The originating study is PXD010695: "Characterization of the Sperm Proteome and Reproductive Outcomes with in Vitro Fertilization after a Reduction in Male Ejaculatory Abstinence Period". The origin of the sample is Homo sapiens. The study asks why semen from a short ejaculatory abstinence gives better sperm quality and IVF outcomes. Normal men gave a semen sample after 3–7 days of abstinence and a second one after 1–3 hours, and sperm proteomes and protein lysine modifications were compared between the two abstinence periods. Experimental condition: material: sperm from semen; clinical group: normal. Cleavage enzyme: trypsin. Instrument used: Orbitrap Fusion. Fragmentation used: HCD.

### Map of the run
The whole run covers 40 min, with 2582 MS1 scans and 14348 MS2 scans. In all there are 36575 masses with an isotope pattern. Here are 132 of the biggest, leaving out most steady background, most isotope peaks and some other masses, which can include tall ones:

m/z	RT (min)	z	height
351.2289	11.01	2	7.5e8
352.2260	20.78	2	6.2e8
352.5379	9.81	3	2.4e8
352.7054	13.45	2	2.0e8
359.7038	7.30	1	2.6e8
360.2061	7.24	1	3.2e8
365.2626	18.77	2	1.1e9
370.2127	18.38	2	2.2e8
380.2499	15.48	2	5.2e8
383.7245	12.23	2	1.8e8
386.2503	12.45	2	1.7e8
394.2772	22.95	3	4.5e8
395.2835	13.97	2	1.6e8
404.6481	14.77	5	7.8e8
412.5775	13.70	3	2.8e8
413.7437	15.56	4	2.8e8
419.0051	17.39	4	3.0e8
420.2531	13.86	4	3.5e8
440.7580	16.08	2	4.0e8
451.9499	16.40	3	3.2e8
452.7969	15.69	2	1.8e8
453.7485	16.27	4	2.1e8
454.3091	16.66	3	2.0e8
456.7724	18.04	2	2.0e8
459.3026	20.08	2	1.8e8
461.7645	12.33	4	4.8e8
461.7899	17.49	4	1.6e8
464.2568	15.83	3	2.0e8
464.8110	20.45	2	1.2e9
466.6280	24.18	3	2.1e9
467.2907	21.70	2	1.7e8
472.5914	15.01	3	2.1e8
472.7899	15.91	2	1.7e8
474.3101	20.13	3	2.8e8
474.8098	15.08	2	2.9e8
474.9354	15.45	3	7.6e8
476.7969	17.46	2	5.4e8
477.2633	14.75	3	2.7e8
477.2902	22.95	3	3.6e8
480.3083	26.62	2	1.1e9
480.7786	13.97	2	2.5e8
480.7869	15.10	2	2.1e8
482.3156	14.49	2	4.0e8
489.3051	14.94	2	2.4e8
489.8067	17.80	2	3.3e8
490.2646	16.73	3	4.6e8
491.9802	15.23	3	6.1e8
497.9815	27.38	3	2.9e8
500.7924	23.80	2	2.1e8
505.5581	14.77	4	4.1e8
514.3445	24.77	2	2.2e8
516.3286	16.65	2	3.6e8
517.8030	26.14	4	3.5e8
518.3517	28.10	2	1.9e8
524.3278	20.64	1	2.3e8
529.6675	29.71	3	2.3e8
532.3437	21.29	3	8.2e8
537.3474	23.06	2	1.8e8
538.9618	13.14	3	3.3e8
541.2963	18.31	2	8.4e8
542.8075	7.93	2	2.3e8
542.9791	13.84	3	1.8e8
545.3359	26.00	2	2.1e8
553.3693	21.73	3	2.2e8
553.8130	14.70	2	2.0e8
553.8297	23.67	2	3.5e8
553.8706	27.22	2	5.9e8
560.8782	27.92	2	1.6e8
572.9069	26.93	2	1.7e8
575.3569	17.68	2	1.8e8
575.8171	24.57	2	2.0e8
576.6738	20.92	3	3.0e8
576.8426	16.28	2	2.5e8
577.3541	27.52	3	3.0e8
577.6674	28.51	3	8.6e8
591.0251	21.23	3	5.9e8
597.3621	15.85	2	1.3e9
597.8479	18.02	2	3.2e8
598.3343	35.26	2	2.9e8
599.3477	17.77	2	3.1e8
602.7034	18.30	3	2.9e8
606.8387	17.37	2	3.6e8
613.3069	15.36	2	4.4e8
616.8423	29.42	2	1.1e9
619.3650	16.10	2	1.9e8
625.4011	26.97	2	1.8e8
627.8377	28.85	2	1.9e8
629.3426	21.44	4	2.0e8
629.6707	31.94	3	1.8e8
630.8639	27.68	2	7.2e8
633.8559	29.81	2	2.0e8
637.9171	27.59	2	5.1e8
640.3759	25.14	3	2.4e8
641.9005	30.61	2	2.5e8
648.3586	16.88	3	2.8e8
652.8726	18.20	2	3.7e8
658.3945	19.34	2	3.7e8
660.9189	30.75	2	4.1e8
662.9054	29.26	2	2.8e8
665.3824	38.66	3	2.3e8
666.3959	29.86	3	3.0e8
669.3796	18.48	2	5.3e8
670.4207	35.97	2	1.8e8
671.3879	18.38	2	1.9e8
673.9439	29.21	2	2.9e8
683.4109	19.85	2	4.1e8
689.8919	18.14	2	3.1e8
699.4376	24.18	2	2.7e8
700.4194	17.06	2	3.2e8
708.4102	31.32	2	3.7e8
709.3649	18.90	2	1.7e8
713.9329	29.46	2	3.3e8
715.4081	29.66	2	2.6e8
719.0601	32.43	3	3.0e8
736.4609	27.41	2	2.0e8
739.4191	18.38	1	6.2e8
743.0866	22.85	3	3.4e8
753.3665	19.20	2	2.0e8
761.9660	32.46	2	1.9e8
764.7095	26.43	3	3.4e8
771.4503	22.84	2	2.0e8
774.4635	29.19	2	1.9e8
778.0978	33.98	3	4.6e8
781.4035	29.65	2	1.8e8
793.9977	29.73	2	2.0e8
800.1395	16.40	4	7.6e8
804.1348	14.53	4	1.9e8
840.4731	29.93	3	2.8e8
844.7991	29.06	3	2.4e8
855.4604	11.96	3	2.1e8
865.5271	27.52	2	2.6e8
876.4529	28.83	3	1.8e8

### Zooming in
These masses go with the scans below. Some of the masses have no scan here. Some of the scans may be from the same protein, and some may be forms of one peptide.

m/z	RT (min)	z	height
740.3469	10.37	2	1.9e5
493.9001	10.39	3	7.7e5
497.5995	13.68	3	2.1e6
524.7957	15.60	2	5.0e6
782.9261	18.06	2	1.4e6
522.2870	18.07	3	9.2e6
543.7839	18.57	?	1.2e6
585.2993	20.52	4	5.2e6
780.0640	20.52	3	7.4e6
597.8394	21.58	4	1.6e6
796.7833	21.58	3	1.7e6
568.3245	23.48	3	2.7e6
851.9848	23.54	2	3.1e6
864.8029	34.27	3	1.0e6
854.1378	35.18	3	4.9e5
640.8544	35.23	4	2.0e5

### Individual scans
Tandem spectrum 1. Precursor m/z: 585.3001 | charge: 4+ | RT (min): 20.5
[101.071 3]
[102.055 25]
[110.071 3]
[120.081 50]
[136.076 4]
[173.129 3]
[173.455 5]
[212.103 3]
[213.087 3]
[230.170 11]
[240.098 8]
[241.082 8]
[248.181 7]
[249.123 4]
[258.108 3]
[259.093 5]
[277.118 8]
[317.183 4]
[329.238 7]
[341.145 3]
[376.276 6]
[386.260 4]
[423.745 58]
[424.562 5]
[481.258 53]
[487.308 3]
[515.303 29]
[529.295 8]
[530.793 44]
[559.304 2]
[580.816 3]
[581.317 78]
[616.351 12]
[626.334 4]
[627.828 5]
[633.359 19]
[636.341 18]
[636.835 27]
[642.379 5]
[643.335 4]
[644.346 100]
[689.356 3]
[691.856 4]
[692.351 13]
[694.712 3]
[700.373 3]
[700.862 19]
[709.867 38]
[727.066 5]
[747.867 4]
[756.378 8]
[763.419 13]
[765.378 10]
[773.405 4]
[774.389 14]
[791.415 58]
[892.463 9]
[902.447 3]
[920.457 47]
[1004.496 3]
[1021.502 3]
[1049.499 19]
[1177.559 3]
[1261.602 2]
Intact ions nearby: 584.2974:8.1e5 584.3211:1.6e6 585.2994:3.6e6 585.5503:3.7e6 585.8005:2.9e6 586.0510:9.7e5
First choice: [+229.1629]-VGEEFEEQTVDGRPC[+57.0215]K[+229.1629]
Confidence: 0.99
Alternatives: none
Peak labels:
[101.071 3] [immonium Q]
[102.055 25] [immonium E]
[110.071 3] [none]
[120.081 50] [immonium F]
[136.076 4] [none]
[173.129 3] [none]
[173.455 5] [none]
[212.103 3] [none]
[213.087 3] [none]
[230.170 11] [tag ion]
[240.098 8] [internal-EQ-H2O]
[241.082 8] [internal-EE-H2O]
[248.181 7] [none]
[249.123 4] [internal-EF-CO]
[258.108 3] [internal-EQ]
[259.093 5] [internal-EE]
[277.118 8] [internal-EF]
[317.183 4] [y3 2+]
[329.238 7] [b1]
[341.145 3] [none]
[376.276 6] [y1]
[386.260 4] [b2]
[423.745 58] [y5 2+]
[424.562 5] [none]
[481.258 53] [y6 2+]
[487.308 3] [a3]
[515.303 29] [b3]
[529.295 8] [none]
[530.793 44] [y7 2+]
[559.304 2] [none]
[580.816 3] [none]
[581.317 78] [y8 2+]
[616.351 12] [a4]
[626.334 4] [b4-H2O]
[627.828 5] [none]
[633.359 19] [y3]
[636.341 18] [y9-H2O 2+]
[636.835 27] [y9-NH3 2+]
[642.379 5] [none]
[643.335 4] [none]
[644.346 100] [b4]
[689.356 3] [none]
[691.856 4] [none]
[692.351 13] [none]
[694.712 3] [none]
[700.373 3] [none]
[700.862 19] [y10-H2O 2+]
[709.867 38] [y10 2+]
[727.066 5] [none]
[747.867 4] [none]
[756.378 8] [none]
[763.419 13] [a5]
[765.378 10] [y11-H2O 2+]
[773.405 4] [b5-H2O]
[774.389 14] [y11 2+]
[791.415 58] [b5]
[892.463 9] [a6]
[902.447 3] [b6-H2O]
[920.457 47] [b6]
[1004.496 3] [none]
[1021.502 3] [a7]
[1049.499 19] [b7]
[1177.559 3] [b8]
[1261.602 2] [none]

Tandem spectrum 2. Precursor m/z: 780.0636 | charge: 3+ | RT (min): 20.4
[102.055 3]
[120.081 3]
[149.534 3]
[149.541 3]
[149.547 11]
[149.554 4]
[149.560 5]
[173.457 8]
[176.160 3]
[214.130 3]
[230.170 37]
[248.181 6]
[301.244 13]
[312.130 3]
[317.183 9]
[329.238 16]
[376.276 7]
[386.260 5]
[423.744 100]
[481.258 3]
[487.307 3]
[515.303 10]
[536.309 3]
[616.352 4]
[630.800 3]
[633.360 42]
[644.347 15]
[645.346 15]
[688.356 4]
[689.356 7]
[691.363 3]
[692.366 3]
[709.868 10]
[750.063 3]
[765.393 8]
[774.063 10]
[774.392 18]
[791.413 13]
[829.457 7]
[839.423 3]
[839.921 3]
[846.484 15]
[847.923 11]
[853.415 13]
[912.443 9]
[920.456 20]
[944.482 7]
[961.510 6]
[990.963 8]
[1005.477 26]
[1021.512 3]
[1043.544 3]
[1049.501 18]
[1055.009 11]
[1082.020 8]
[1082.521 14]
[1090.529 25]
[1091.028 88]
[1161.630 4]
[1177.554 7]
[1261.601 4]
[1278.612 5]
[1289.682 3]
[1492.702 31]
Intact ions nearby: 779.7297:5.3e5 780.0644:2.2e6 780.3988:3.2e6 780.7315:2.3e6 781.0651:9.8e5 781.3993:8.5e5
The same neutral mass as scan 1, in a different charge state and at about the same time. Recurring here: that scan's b8, y1, y3, y3 2+, y5 2+, y6 2+, y10 2+ and y11 2+.
First choice: [+229.1629]-VGEEFEEQTVDGRPC[+57.0215]K[+229.1629]
Confidence: 0.99
Alternatives: none
Peak labels:
[102.055 3] [immonium E]
[120.081 3] [immonium F]
[149.534 3] [none]
[149.541 3] [none]
[149.547 11] [none]
[149.554 4] [none]
[149.560 5] [none]
[173.457 8] [none]
[176.160 3] [none]
[214.130 3] [internal-GR]
[230.170 37] [tag ion]
[248.181 6] [none]
[301.244 13] [a1]
[312.130 3] [none]
[317.183 9] [y3 2+]
[329.238 16] [b1]
[376.276 7] [y1]
[386.260 5] [b2]
[423.744 100] [y5 2+]
[481.258 3] [y6 2+]
[487.307 3] [a3]
[515.303 10] [b3]
[536.309 3] [y2]
[616.352 4] [a4]
[630.800 3] [none]
[633.360 42] [y3]
[644.347 15] [b4]
[645.346 15] [y9 2+]
[688.356 4] [none]
[689.356 7] [none]
[691.363 3] [none]
[692.366 3] [none]
[709.868 10] [y10 2+]
[750.063 3] [none]
[765.393 8] [none]
[774.063 10] [parent-H2O 3+]
[774.392 18] [y11 2+]
[791.413 13] [b5]
[829.457 7] [y5-NH3]
[839.423 3] [none]
[839.921 3] [none]
[846.484 15] [y5]
[847.923 11] [y12 2+]
[853.415 13] [b13 2+]
[912.443 9] [y13 2+]
[920.456 20] [b6]
[944.482 7] [y6-NH3]
[961.510 6] [y6]
[990.963 8] [none]
[1005.477 26] [y15 2+]
[1021.512 3] [a7]
[1043.544 3] [y7-NH3]
[1049.501 18] [b7]
[1055.009 11] [none]
[1082.020 8] [none]
[1082.521 14] [none]
[1090.529 25] [none]
[1091.028 88] [none]
[1161.630 4] [y8]
[1177.554 7] [b8]
[1261.601 4] [none]
[1278.612 5] [b9]
[1289.682 3] [y9]
[1492.702 31] [b11]

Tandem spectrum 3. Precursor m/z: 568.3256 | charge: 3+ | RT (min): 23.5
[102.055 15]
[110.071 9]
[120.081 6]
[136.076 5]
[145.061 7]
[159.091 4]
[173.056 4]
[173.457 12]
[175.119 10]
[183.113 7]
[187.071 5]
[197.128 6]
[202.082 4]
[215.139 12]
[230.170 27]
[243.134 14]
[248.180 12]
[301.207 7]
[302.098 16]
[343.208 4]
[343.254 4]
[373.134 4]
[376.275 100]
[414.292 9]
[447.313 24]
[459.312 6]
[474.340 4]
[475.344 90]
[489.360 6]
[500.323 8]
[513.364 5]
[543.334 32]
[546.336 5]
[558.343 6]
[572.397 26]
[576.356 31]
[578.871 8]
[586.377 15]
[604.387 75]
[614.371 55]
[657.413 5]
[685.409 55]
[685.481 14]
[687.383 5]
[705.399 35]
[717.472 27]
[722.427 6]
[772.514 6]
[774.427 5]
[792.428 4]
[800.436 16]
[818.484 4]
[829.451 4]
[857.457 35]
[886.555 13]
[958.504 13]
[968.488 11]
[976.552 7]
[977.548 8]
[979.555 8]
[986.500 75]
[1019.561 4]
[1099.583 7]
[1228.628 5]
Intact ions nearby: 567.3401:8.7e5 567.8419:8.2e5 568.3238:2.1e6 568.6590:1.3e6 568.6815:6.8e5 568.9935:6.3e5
First choice: [+229.1629]-ALEAAN[+0.9840]GELEVK[+229.1629]
Confidence: 0.99
Alternatives: none
Peak labels:
[102.055 15] [immonium E]
[110.071 9] [none]
[120.081 6] [none]
[136.076 5] [none]
[145.061 7] [internal-N[+0.9840]G-CO]
[159.091 4] [none]
[173.056 4] [internal-N[+0.9840]G]
[173.457 12] [none]
[175.119 10] [none]
[183.113 7] [none]
[187.071 5] [internal-AN[+0.9840]]
[197.128 6] [none]
[202.082 4] [none]
[215.139 12] [internal-LE-CO]
[230.170 27] [tag ion]
[243.134 14] [internal-LE]
[248.180 12] [none]
[301.207 7] [b1]
[302.098 16] [internal-N[+0.9840]GE]
[343.208 4] [none]
[343.254 4] [none]
[373.134 4] [internal-AN[+0.9840]GE]
[376.275 100] [y1]
[414.292 9] [b2]
[447.313 24] [none]
[459.312 6] [none]
[474.340 4] [none]
[475.344 90] [y2]
[489.360 6] [none]
[500.323 8] [none]
[513.364 5] [none]
[543.334 32] [b3]
[546.336 5] [none]
[558.343 6] [none]
[572.397 26] [none]
[576.356 31] [none]
[578.871 8] [none]
[586.377 15] [y3-H2O]
[604.387 75] [y3]
[614.371 55] [b4]
[657.413 5] [a5]
[685.409 55] [b5]
[685.481 14] [none]
[687.383 5] [none]
[705.399 35] [none]
[717.472 27] [y4]
[722.427 6] [none]
[772.514 6] [none]
[774.427 5] [none]
[792.428 4] [none]
[800.436 16] [b6]
[818.484 4] [none]
[829.451 4] [none]
[857.457 35] [b7]
[886.555 13] [none]
[958.504 13] [a8]
[968.488 11] [b8-H2O]
[976.552 7] [none]
[977.548 8] [none]
[979.555 8] [none]
[986.500 75] [b8]
[1019.561 4] [none]
[1099.583 7] [b9]
[1228.628 5] [b10]

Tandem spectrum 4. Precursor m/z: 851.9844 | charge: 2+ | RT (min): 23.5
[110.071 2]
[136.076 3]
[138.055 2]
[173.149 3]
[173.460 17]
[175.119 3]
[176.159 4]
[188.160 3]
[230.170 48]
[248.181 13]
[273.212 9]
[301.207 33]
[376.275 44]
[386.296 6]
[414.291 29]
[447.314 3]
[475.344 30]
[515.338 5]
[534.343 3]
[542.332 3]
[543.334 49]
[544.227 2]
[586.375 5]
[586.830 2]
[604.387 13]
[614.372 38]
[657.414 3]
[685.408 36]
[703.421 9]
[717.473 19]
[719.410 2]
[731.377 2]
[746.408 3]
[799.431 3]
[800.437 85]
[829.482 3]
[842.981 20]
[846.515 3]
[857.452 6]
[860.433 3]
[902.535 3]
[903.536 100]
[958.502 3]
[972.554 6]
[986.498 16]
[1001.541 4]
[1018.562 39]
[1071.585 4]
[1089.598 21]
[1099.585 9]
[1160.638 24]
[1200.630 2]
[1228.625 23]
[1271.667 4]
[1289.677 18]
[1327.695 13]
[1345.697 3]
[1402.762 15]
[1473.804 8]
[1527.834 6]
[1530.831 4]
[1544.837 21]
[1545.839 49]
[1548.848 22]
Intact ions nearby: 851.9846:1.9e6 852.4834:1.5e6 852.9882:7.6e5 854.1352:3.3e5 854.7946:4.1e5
Same neutral mass as scan 3, in a different charge state and at about the same time. Shared peaks include scan 3's b7, b8, b9, b10, y1, y2, y3 and y4.
First choice: [+229.1629]-ALEAAN[+0.9840]GELEVK[+229.1629]
Confidence: 0.99
Alternatives: none
Peak labels:
[110.071 2] [none]
[136.076 3] [none]
[138.055 2] [none]
[173.149 3] [none]
[173.460 17] [none]
[175.119 3] [none]
[176.159 4] [none]
[188.160 3] [none]
[230.170 48] [tag ion]
[248.181 13] [none]
[273.212 9] [a1]
[301.207 33] [b1]
[376.275 44] [y1]
[386.296 6] [a2]
[414.291 29] [b2]
[447.314 3] [none]
[475.344 30] [y2]
[515.338 5] [a3]
[534.343 3] [none]
[542.332 3] [none]
[543.334 49] [b3]
[544.227 2] [none]
[586.375 5] [y3-H2O]
[586.830 2] [none]
[604.387 13] [y3]
[614.372 38] [b4]
[657.414 3] [a5]
[685.408 36] [b5]
[703.421 9] [none]
[717.473 19] [y4]
[719.410 2] [none]
[731.377 2] [none]
[746.408 3] [none]
[799.431 3] [none]
[800.437 85] [b6]
[829.482 3] [y5-NH3]
[842.981 20] [parent-H2O 2+]
[846.515 3] [y5]
[857.452 6] [b7]
[860.433 3] [none]
[902.535 3] [none]
[903.536 100] [y6]
[958.502 3] [a8]
[972.554 6] [none]
[986.498 16] [b8]
[1001.541 4] [y7-NH3]
[1018.562 39] [y7]
[1071.585 4] [y8-H2O]
[1089.598 21] [y8]
[1099.585 9] [b9]
[1160.638 24] [y9]
[1200.630 2] [a10]
[1228.625 23] [b10]
[1271.667 4] [y10-H2O]
[1289.677 18] [y10]
[1327.695 13] [b11]
[1345.697 3] [none]
[1402.762 15] [y11]
[1473.804 8] [none]
[1527.834 6] [none]
[1530.831 4] [none]
[1544.837 21] [none]
[1545.839 49] [none]
[1548.848 22] [none]

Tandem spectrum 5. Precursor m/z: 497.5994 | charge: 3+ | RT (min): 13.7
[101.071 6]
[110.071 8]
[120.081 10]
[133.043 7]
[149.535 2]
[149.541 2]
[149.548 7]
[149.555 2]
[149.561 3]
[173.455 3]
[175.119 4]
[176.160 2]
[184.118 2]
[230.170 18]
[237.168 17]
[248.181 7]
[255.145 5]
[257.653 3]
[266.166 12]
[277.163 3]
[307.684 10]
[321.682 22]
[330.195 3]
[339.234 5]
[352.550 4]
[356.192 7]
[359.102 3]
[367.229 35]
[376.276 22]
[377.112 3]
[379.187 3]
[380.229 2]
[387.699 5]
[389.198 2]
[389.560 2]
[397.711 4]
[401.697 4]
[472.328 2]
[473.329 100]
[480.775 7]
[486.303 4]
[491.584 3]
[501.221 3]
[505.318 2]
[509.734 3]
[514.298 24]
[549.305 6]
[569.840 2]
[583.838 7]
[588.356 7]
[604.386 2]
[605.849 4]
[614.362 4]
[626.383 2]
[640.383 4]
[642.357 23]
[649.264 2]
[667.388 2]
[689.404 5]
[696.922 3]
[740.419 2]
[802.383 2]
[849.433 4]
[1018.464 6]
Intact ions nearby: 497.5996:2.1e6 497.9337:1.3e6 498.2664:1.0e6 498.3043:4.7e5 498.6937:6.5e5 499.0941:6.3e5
First choice: [+229.1629]-HFQC[+57.0215]TDPK[+229.1629]
Confidence: 0.99
Alternatives: none
Peak labels:
[101.071 6] [immonium Q]
[110.071 8] [immonium H]
[120.081 10] [immonium F]
[133.043 7] [immonium C(cam)]
[149.535 2] [none]
[149.541 2] [none]
[149.548 7] [none]
[149.555 2] [none]
[149.561 3] [none]
[173.455 3] [none]
[175.119 4] [none]
[176.160 2] [none]
[184.118 2] [b1 2+]
[230.170 18] [tag ion]
[237.168 17] [y2 2+]
[248.181 7] [none]
[255.145 5] [none]
[257.653 3] [b2 2+]
[266.166 12] [none]
[277.163 3] [none]
[307.684 10] [none]
[321.682 22] [b3 2+]
[330.195 3] [none]
[339.234 5] [a1]
[352.550 4] [none]
[356.192 7] [none]
[359.102 3] [internal-C[+57.0215]TD-H2O]
[367.229 35] [b1]
[376.276 22] [y1]
[377.112 3] [internal-C[+57.0215]TD]
[379.187 3] [none]
[380.229 2] [none]
[387.699 5] [none]
[389.198 2] [none]
[389.560 2] [none]
[397.711 4] [none]
[401.697 4] [b4 2+]
[472.328 2] [none]
[473.329 100] [y2]
[480.775 7] [none]
[486.303 4] [a2]
[491.584 3] [none]
[501.221 3] [b6-NH3 2+]
[505.318 2] [none]
[509.734 3] [b6 2+]
[514.298 24] [b2]
[549.305 6] [none]
[569.840 2] [none]
[583.838 7] [none]
[588.356 7] [y3]
[604.386 2] [none]
[605.849 4] [none]
[614.362 4] [a3]
[626.383 2] [none]
[640.383 4] [none]
[642.357 23] [b3]
[649.264 2] [none]
[667.388 2] [none]
[689.404 5] [y4]
[696.922 3] [none]
[740.419 2] [none]
[802.383 2] [b4]
[849.433 4] [y5]
[1018.464 6] [b6]

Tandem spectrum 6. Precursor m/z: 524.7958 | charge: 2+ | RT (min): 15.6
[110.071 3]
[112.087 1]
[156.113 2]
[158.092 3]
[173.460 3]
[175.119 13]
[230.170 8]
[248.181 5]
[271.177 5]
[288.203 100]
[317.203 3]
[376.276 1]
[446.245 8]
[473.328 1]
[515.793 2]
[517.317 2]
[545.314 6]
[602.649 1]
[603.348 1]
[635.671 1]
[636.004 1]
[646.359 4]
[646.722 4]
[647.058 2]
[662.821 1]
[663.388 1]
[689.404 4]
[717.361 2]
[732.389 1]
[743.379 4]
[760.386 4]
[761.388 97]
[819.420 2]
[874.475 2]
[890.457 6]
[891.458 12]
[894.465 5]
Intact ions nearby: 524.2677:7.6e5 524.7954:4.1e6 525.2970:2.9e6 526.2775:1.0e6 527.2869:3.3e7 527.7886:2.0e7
First choice: [+229.1629]-SEVTDLR
Confidence: 0.99
Alternatives: none
Peak labels:
[110.071 3] [none]
[112.087 1] [immonium R-NH3]
[156.113 2] [none]
[158.092 3] [y1-NH3]
[173.460 3] [none]
[175.119 13] [y1]
[230.170 8] [tag ion]
[248.181 5] [none]
[271.177 5] [y2-NH3]
[288.203 100] [y2]
[317.203 3] [b1]
[376.276 1] [none]
[446.245 8] [b2]
[473.328 1] [none]
[515.793 2] [parent-H2O 2+]
[517.317 2] [a3]
[545.314 6] [b3]
[602.649 1] [none]
[603.348 1] [y5]
[635.671 1] [none]
[636.004 1] [none]
[646.359 4] [b4]
[646.722 4] [none]
[647.058 2] [none]
[662.821 1] [none]
[663.388 1] [none]
[689.404 4] [none]
[717.361 2] [none]
[732.389 1] [y6]
[743.379 4] [b5-H2O]
[760.386 4] [none]
[761.388 97] [b5]
[819.420 2] [none]
[874.475 2] [b6]
[890.457 6] [none]
[891.458 12] [none]
[894.465 5] [none]

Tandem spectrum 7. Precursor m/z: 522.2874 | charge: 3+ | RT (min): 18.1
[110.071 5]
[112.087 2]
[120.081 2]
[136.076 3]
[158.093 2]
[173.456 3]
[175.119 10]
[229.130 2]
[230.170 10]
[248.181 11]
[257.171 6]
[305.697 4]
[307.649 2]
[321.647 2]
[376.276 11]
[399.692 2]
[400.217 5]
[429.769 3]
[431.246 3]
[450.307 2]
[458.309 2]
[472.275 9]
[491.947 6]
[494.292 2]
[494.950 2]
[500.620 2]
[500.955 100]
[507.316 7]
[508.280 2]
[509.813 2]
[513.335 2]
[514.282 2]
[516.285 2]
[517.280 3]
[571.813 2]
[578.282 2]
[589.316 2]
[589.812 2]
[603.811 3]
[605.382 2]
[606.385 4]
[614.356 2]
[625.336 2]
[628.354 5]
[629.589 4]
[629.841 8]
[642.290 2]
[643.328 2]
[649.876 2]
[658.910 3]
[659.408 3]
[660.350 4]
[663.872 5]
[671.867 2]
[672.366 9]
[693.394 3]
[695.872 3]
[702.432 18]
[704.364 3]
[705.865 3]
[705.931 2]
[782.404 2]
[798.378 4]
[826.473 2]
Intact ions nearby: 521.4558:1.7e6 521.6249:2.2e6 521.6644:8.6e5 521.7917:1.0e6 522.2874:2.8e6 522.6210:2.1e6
First choice: [+229.1629]-SGGM[+15.9949]ERPFVLAR
Confidence: 0.99
Alternatives: none
Peak labels:
[110.071 5] [none]
[112.087 2] [immonium R-NH3]
[120.081 2] [immonium F]
[136.076 3] [none]
[158.093 2] [y1-NH3]
[173.456 3] [none]
[175.119 10] [y1]
[229.130 2] [y2-NH3]
[230.170 10] [tag ion]
[248.181 11] [none]
[257.171 6] [none]
[305.697 4] [none]
[307.649 2] [none]
[321.647 2] [none]
[376.276 11] [none]
[399.692 2] [none]
[400.217 5] [none]
[429.769 3] [y7 2+]
[431.246 3] [b3]
[450.307 2] [none]
[458.309 2] [y4]
[472.275 9] [none]
[491.947 6] [none]
[494.292 2] [y8 2+]
[494.950 2] [none]
[500.620 2] [none]
[500.955 100] [parent-CH4SO 3+]
[507.316 7] [none]
[508.280 2] [none]
[509.813 2] [none]
[513.335 2] [none]
[514.282 2] [b4-CH4SO]
[516.285 2] [parent-H2O 3+]
[517.280 3] [none]
[571.813 2] [none]
[578.282 2] [b4]
[589.316 2] [none]
[589.812 2] [none]
[603.811 3] [b9 2+]
[605.382 2] [y5]
[606.385 4] [none]
[614.356 2] [none]
[625.336 2] [none]
[628.354 5] [none]
[629.589 4] [none]
[629.841 8] [none]
[642.290 2] [none]
[643.328 2] [b5-CH4SO]
[649.876 2] [none]
[658.910 3] [none]
[659.408 3] [none]
[660.350 4] [b10 2+]
[663.872 5] [none]
[671.867 2] [none]
[672.366 9] [none]
[693.394 3] [none]
[695.872 3] [b11 2+]
[702.432 18] [y6]
[704.364 3] [none]
[705.865 3] [none]
[705.931 2] [none]
[782.404 2] [none]
[798.378 4] [none]
[826.473 2] [none]

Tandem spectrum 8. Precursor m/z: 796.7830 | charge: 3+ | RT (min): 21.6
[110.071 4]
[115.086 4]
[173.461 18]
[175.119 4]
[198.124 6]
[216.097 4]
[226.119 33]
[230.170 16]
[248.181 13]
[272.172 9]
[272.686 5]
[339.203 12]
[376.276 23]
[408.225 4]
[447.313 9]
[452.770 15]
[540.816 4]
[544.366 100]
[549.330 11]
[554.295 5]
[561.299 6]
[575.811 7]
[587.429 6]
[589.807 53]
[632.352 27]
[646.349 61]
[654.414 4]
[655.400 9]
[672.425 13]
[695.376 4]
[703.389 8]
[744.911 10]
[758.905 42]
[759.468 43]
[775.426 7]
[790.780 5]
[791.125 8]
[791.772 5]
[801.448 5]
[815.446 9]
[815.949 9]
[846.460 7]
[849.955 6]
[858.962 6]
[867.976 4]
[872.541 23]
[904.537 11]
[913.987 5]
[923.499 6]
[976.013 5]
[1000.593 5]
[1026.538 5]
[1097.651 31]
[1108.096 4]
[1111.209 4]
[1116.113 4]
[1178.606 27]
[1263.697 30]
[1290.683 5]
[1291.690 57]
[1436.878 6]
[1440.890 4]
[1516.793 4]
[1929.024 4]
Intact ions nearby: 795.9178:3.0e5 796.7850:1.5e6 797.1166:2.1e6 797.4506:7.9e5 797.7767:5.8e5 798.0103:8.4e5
First choice: [+229.1629]-K[+229.1629]MADC[+57.0215]GGLPQISQPAK[+229.1629]
Confidence: 0.99
Alternatives: none
Peak labels:
[110.071 4] [none]
[115.086 4] [none]
[173.461 18] [none]
[175.119 4] [none]
[198.124 6] [internal-PQ-CO]
[216.097 4] [internal-SQ]
[226.119 33] [internal-PQ]
[230.170 16] [tag ion]
[248.181 13] [none]
[272.172 9] [none]
[272.686 5] [y3 2+]
[339.203 12] [internal-LPQ]
[376.276 23] [y1]
[408.225 4] [none]
[447.313 9] [y2]
[452.770 15] [b4 2+]
[540.816 4] [y8-NH3 2+]
[544.366 100] [y3]
[549.330 11] [y8 2+]
[554.295 5] [internal-PQISQ]
[561.299 6] [b6 2+]
[575.811 7] [none]
[587.429 6] [b1]
[589.807 53] [b7 2+]
[632.352 27] [none]
[646.349 61] [b8 2+]
[654.414 4] [y4-H2O]
[655.400 9] [y4-NH3]
[672.425 13] [y4]
[695.376 4] [none]
[703.389 8] [none]
[744.911 10] [none]
[758.905 42] [b10 2+]
[759.468 43] [none]
[775.426 7] [none]
[790.780 5] [parent-H2O 3+]
[791.125 8] [none]
[791.772 5] [none]
[801.448 5] [none]
[815.446 9] [b11 2+]
[815.949 9] [b11 2+ M+1]
[846.460 7] [none]
[849.955 6] [b12-H2O 2+]
[858.962 6] [b12 2+]
[867.976 4] [none]
[872.541 23] [y6]
[904.537 11] [b4]
[913.987 5] [b13-H2O 2+]
[923.499 6] [none]
[976.013 5] [none]
[1000.593 5] [y7]
[1026.538 5] [none]
[1097.651 31] [y8]
[1108.096 4] [none]
[1111.209 4] [none]
[1116.113 4] [none]
[1178.606 27] [b7]
[1263.697 30] [a8]
[1290.683 5] [none]
[1291.690 57] [b8]
[1436.878 6] [none]
[1440.890 4] [none]
[1516.793 4] [b10]
[1929.024 4] [none]

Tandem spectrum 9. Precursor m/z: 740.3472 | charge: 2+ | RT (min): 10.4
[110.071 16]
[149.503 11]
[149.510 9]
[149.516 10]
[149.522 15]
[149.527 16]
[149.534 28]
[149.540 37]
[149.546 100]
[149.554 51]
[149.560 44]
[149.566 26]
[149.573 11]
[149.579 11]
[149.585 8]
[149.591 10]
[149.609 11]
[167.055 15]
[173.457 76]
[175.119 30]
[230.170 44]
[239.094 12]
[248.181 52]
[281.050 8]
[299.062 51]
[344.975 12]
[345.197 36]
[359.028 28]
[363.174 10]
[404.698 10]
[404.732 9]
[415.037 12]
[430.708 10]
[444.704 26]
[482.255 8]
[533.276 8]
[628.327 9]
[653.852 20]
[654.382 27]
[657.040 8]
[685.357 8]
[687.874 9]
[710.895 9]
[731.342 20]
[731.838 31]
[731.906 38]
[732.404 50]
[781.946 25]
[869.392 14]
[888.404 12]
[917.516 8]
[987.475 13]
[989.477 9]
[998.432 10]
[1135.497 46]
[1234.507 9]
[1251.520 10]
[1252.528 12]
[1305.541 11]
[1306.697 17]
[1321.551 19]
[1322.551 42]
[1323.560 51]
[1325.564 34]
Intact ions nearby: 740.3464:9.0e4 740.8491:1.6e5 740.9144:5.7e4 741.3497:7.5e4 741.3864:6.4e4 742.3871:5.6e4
First choice: [+229.1629]-DHENYVAC[+57.0215]SR
Confidence: 0.99
Alternatives: none
Peak labels:
[110.071 16] [immonium H]
[149.503 11] [none]
[149.510 9] [none]
[149.516 10] [none]
[149.522 15] [none]
[149.527 16] [none]
[149.534 28] [none]
[149.540 37] [none]
[149.546 100] [none]
[149.554 51] [none]
[149.560 44] [none]
[149.566 26] [none]
[149.573 11] [none]
[149.579 11] [none]
[149.585 8] [none]
[149.591 10] [none]
[149.609 11] [none]
[167.055 15] [none]
[173.457 76] [none]
[175.119 30] [y1]
[230.170 44] [tag ion]
[239.094 12] [none]
[248.181 52] [none]
[281.050 8] [none]
[299.062 51] [none]
[344.975 12] [none]
[345.197 36] [b1]
[359.028 28] [none]
[363.174 10] [none]
[404.698 10] [none]
[404.732 9] [none]
[415.037 12] [none]
[430.708 10] [none]
[444.704 26] [b5 2+]
[482.255 8] [b2]
[533.276 8] [none]
[628.327 9] [none]
[653.852 20] [none]
[654.382 27] [none]
[657.040 8] [none]
[685.357 8] [none]
[687.874 9] [none]
[710.895 9] [none]
[731.342 20] [parent-H2O 2+]
[731.838 31] [parent-NH3 2+]
[731.906 38] [none]
[732.404 50] [none]
[781.946 25] [none]
[869.392 14] [y7]
[888.404 12] [b5]
[917.516 8] [none]
[987.475 13] [b6]
[989.477 9] [none]
[998.432 10] [y8]
[1135.497 46] [y9]
[1234.507 9] [none]
[1251.520 10] [none]
[1252.528 12] [none]
[1305.541 11] [none]
[1306.697 17] [none]
[1321.551 19] [none]
[1322.551 42] [none]
[1323.560 51] [none]
[1325.564 34] [none]

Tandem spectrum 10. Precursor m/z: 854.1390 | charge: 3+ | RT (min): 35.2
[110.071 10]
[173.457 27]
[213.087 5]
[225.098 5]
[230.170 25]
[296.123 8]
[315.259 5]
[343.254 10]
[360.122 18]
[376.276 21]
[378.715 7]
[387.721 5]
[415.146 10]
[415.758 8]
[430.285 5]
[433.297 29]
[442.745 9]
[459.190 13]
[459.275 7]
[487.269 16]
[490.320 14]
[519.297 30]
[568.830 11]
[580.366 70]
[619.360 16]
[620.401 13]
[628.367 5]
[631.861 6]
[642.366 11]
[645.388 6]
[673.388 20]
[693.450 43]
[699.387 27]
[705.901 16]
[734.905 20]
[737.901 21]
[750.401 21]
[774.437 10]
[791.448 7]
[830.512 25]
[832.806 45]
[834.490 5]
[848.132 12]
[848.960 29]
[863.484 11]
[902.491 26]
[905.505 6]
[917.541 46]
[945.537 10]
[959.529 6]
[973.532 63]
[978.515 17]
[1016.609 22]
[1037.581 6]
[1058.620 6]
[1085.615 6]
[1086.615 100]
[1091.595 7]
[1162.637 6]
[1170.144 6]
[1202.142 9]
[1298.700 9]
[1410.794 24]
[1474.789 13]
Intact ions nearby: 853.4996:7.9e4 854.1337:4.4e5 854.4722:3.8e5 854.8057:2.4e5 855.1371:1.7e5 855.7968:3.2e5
First choice: [+229.1629]-ISGWTQALPDM[+15.9949]VVSHLFGK[+229.1629]
Confidence: 0.99
Alternatives: none
Peak labels:
[110.071 10] [immonium H]
[173.457 27] [none]
[213.087 5] [internal-PD]
[225.098 5] [internal-SH]
[230.170 25] [tag ion]
[296.123 8] [none]
[315.259 5] [a1]
[343.254 10] [b1]
[360.122 18] [internal-PDM[+15.9949]]
[376.276 21] [y1]
[378.715 7] [none]
[387.721 5] [none]
[415.146 10] [none]
[415.758 8] [y5 2+]
[430.285 5] [b2]
[433.297 29] [y2]
[442.745 9] [none]
[459.190 13] [internal-PDM[+15.9949]V]
[459.275 7] [y6 2+]
[487.269 16] [none]
[490.320 14] [none]
[519.297 30] [none]
[568.830 11] [none]
[580.366 70] [y3]
[619.360 16] [none]
[620.401 13] [none]
[628.367 5] [none]
[631.861 6] [y9 2+]
[642.366 11] [none]
[645.388 6] [a4]
[673.388 20] [b4]
[693.450 43] [y4]
[699.387 27] [none]
[705.901 16] [y11-CH4SO 2+]
[734.905 20] [none]
[737.901 21] [y11 2+]
[750.401 21] [none]
[774.437 10] [b5]
[791.448 7] [none]
[830.512 25] [y5]
[832.806 45] [parent-CH4SO 3+]
[834.490 5] [none]
[848.132 12] [parent-H2O 3+]
[848.960 29] [none]
[863.484 11] [none]
[902.491 26] [b6]
[905.505 6] [none]
[917.541 46] [y6]
[945.537 10] [a7]
[959.529 6] [none]
[973.532 63] [b7]
[978.515 17] [none]
[1016.609 22] [y7]
[1037.581 6] [none]
[1058.620 6] [a8]
[1085.615 6] [none]
[1086.615 100] [b8]
[1091.595 7] [none]
[1162.637 6] [none]
[1170.144 6] [none]
[1202.142 9] [none]
[1298.700 9] [b10]
[1410.794 24] [y11-CH4SO]
[1474.789 13] [y11]

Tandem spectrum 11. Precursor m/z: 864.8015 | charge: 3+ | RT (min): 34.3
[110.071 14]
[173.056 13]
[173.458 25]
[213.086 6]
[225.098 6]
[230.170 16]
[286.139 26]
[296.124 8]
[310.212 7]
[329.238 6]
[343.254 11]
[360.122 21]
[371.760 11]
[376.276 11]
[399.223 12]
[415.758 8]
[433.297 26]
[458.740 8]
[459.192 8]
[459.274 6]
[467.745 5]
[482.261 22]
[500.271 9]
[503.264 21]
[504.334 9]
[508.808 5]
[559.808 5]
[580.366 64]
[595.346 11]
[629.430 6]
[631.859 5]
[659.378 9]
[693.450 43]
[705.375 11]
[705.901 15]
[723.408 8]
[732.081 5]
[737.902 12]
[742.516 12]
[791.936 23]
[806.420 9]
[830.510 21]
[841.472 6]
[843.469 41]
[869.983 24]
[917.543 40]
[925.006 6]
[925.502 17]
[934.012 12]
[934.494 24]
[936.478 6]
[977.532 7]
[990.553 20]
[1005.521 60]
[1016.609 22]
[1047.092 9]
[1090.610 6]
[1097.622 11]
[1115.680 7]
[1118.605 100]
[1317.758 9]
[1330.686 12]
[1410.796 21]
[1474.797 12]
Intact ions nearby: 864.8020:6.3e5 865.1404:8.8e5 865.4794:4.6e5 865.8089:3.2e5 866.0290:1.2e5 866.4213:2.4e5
Against scan 10, this peptide measures about 31.99 Da heavier. Shared peaks include scan 10's y5, y5 2+, y6, y6 2+, y7, y9 2+, y11 and y11 2+. Shifted by that mass: that scan's b4 to 705.38, b5 to 806.42, b7 to 1005.52, b8 to 1118.61, b10 to 1330.69.
First choice: [+229.1629]-ISGW[+31.9898]TQALPDM[+15.9949]VVSHLFGK[+229.1629]
Confidence: 0.85
Alternatives: none
Peak labels:
[110.071 14] [immonium H]
[173.056 13] [none]
[173.458 25] [none]
[213.086 6] [internal-PD]
[225.098 6] [internal-SH]
[230.170 16] [tag ion]
[286.139 26] [none]
[296.124 8] [none]
[310.212 7] [none]
[329.238 6] [none]
[343.254 11] [b1]
[360.122 21] [internal-PDM[+15.9949]]
[371.760 11] [none]
[376.276 11] [y1]
[399.223 12] [none]
[415.758 8] [y5 2+]
[433.297 26] [y2]
[458.740 8] [none]
[459.192 8] [internal-PDM[+15.9949]V]
[459.274 6] [y6 2+]
[467.745 5] [none]
[482.261 22] [none]
[500.271 9] [none]
[503.264 21] [none]
[504.334 9] [none]
[508.808 5] [y7 2+]
[559.808 5] [none]
[580.366 64] [y3]
[595.346 11] [none]
[629.430 6] [none]
[631.859 5] [y9 2+]
[659.378 9] [none]
[693.450 43] [y4]
[705.375 11] [b4]
[705.901 15] [y11-CH4SO 2+]
[723.408 8] [none]
[732.081 5] [none]
[737.902 12] [y11 2+]
[742.516 12] [none]
[791.936 23] [none]
[806.420 9] [b5]
[830.510 21] [y5]
[841.472 6] [none]
[843.469 41] [parent-CH4SO 3+]
[869.983 24] [none]
[917.543 40] [y6]
[925.006 6] [none]
[925.502 17] [none]
[934.012 12] [none]
[934.494 24] [none]
[936.478 6] [none]
[977.532 7] [a7]
[990.553 20] [none]
[1005.521 60] [b7]
[1016.609 22] [y7]
[1047.092 9] [none]
[1090.610 6] [a8]
[1097.622 11] [none]
[1115.680 7] [y8]
[1118.605 100] [b8]
[1317.758 9] [none]
[1330.686 12] [b10]
[1410.796 21] [y11-CH4SO]
[1474.797 12] [y11]

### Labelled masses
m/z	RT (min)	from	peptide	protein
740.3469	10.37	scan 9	[+229.1629]-DHENYVAC[+57.0215]SR	SGSM3
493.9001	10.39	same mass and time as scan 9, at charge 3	[+229.1629]-DHENYVAC[+57.0215]SR	SGSM3
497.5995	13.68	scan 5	[+229.1629]-HFQC[+57.0215]TDPK[+229.1629]	SGSM3
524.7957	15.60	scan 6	[+229.1629]-SEVTDLR	KRT19 (or a close relative)
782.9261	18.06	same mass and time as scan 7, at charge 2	[+229.1629]-SGGM[+15.9949]ERPFVLAR	GANAB
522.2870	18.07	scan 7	[+229.1629]-SGGM[+15.9949]ERPFVLAR	GANAB
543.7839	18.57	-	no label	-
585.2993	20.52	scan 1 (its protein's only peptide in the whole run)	[+229.1629]-VGEEFEEQTVDGRPC[+57.0215]K[+229.1629]	CRABP2 (rests on one peptide)
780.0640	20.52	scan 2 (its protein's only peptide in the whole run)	[+229.1629]-VGEEFEEQTVDGRPC[+57.0215]K[+229.1629]	CRABP2 (rests on one peptide)
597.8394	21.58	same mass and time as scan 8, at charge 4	[+229.1629]-K[+229.1629]MADC[+57.0215]GGLPQISQPAK[+229.1629]	NDRG1
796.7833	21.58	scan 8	[+229.1629]-K[+229.1629]MADC[+57.0215]GGLPQISQPAK[+229.1629]	NDRG1
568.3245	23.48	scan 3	[+229.1629]-ALEAAN[+0.9840]GELEVK[+229.1629]	KRT19 (or a close relative)
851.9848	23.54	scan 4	[+229.1629]-ALEAAN[+0.9840]GELEVK[+229.1629]	KRT19 (or a close relative)
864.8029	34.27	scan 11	[+229.1629]-ISGW[+31.9898]TQALPDM[+15.9949]VVSHLFGK[+229.1629]	NDRG1
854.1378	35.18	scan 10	[+229.1629]-ISGWTQALPDM[+15.9949]VVSHLFGK[+229.1629]	NDRG1
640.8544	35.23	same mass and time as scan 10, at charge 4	[+229.1629]-ISGWTQALPDM[+15.9949]VVSHLFGK[+229.1629]	NDRG1

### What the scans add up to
- Scans 3, 4 and 6: 2 peptides of Keratin, type I cytoskeletal 19 (KRT19, P08727). These scans cover residues 100-111 and 294-300 of its 400 residues. 1 of the peptides could also come from a close relative.
- Scans 5 and 9: 2 peptides of Small G protein signaling modulator 3 (SGSM3, Q96HU1). These scans cover residues 445-452 and 470-479 of its 749 residues.
- Scans 8, 10 and 11: 2 peptides of Protein NDRG1 (NDRG1, Q92597). These scans cover residues 180-198 and 285-300 of its 394 residues.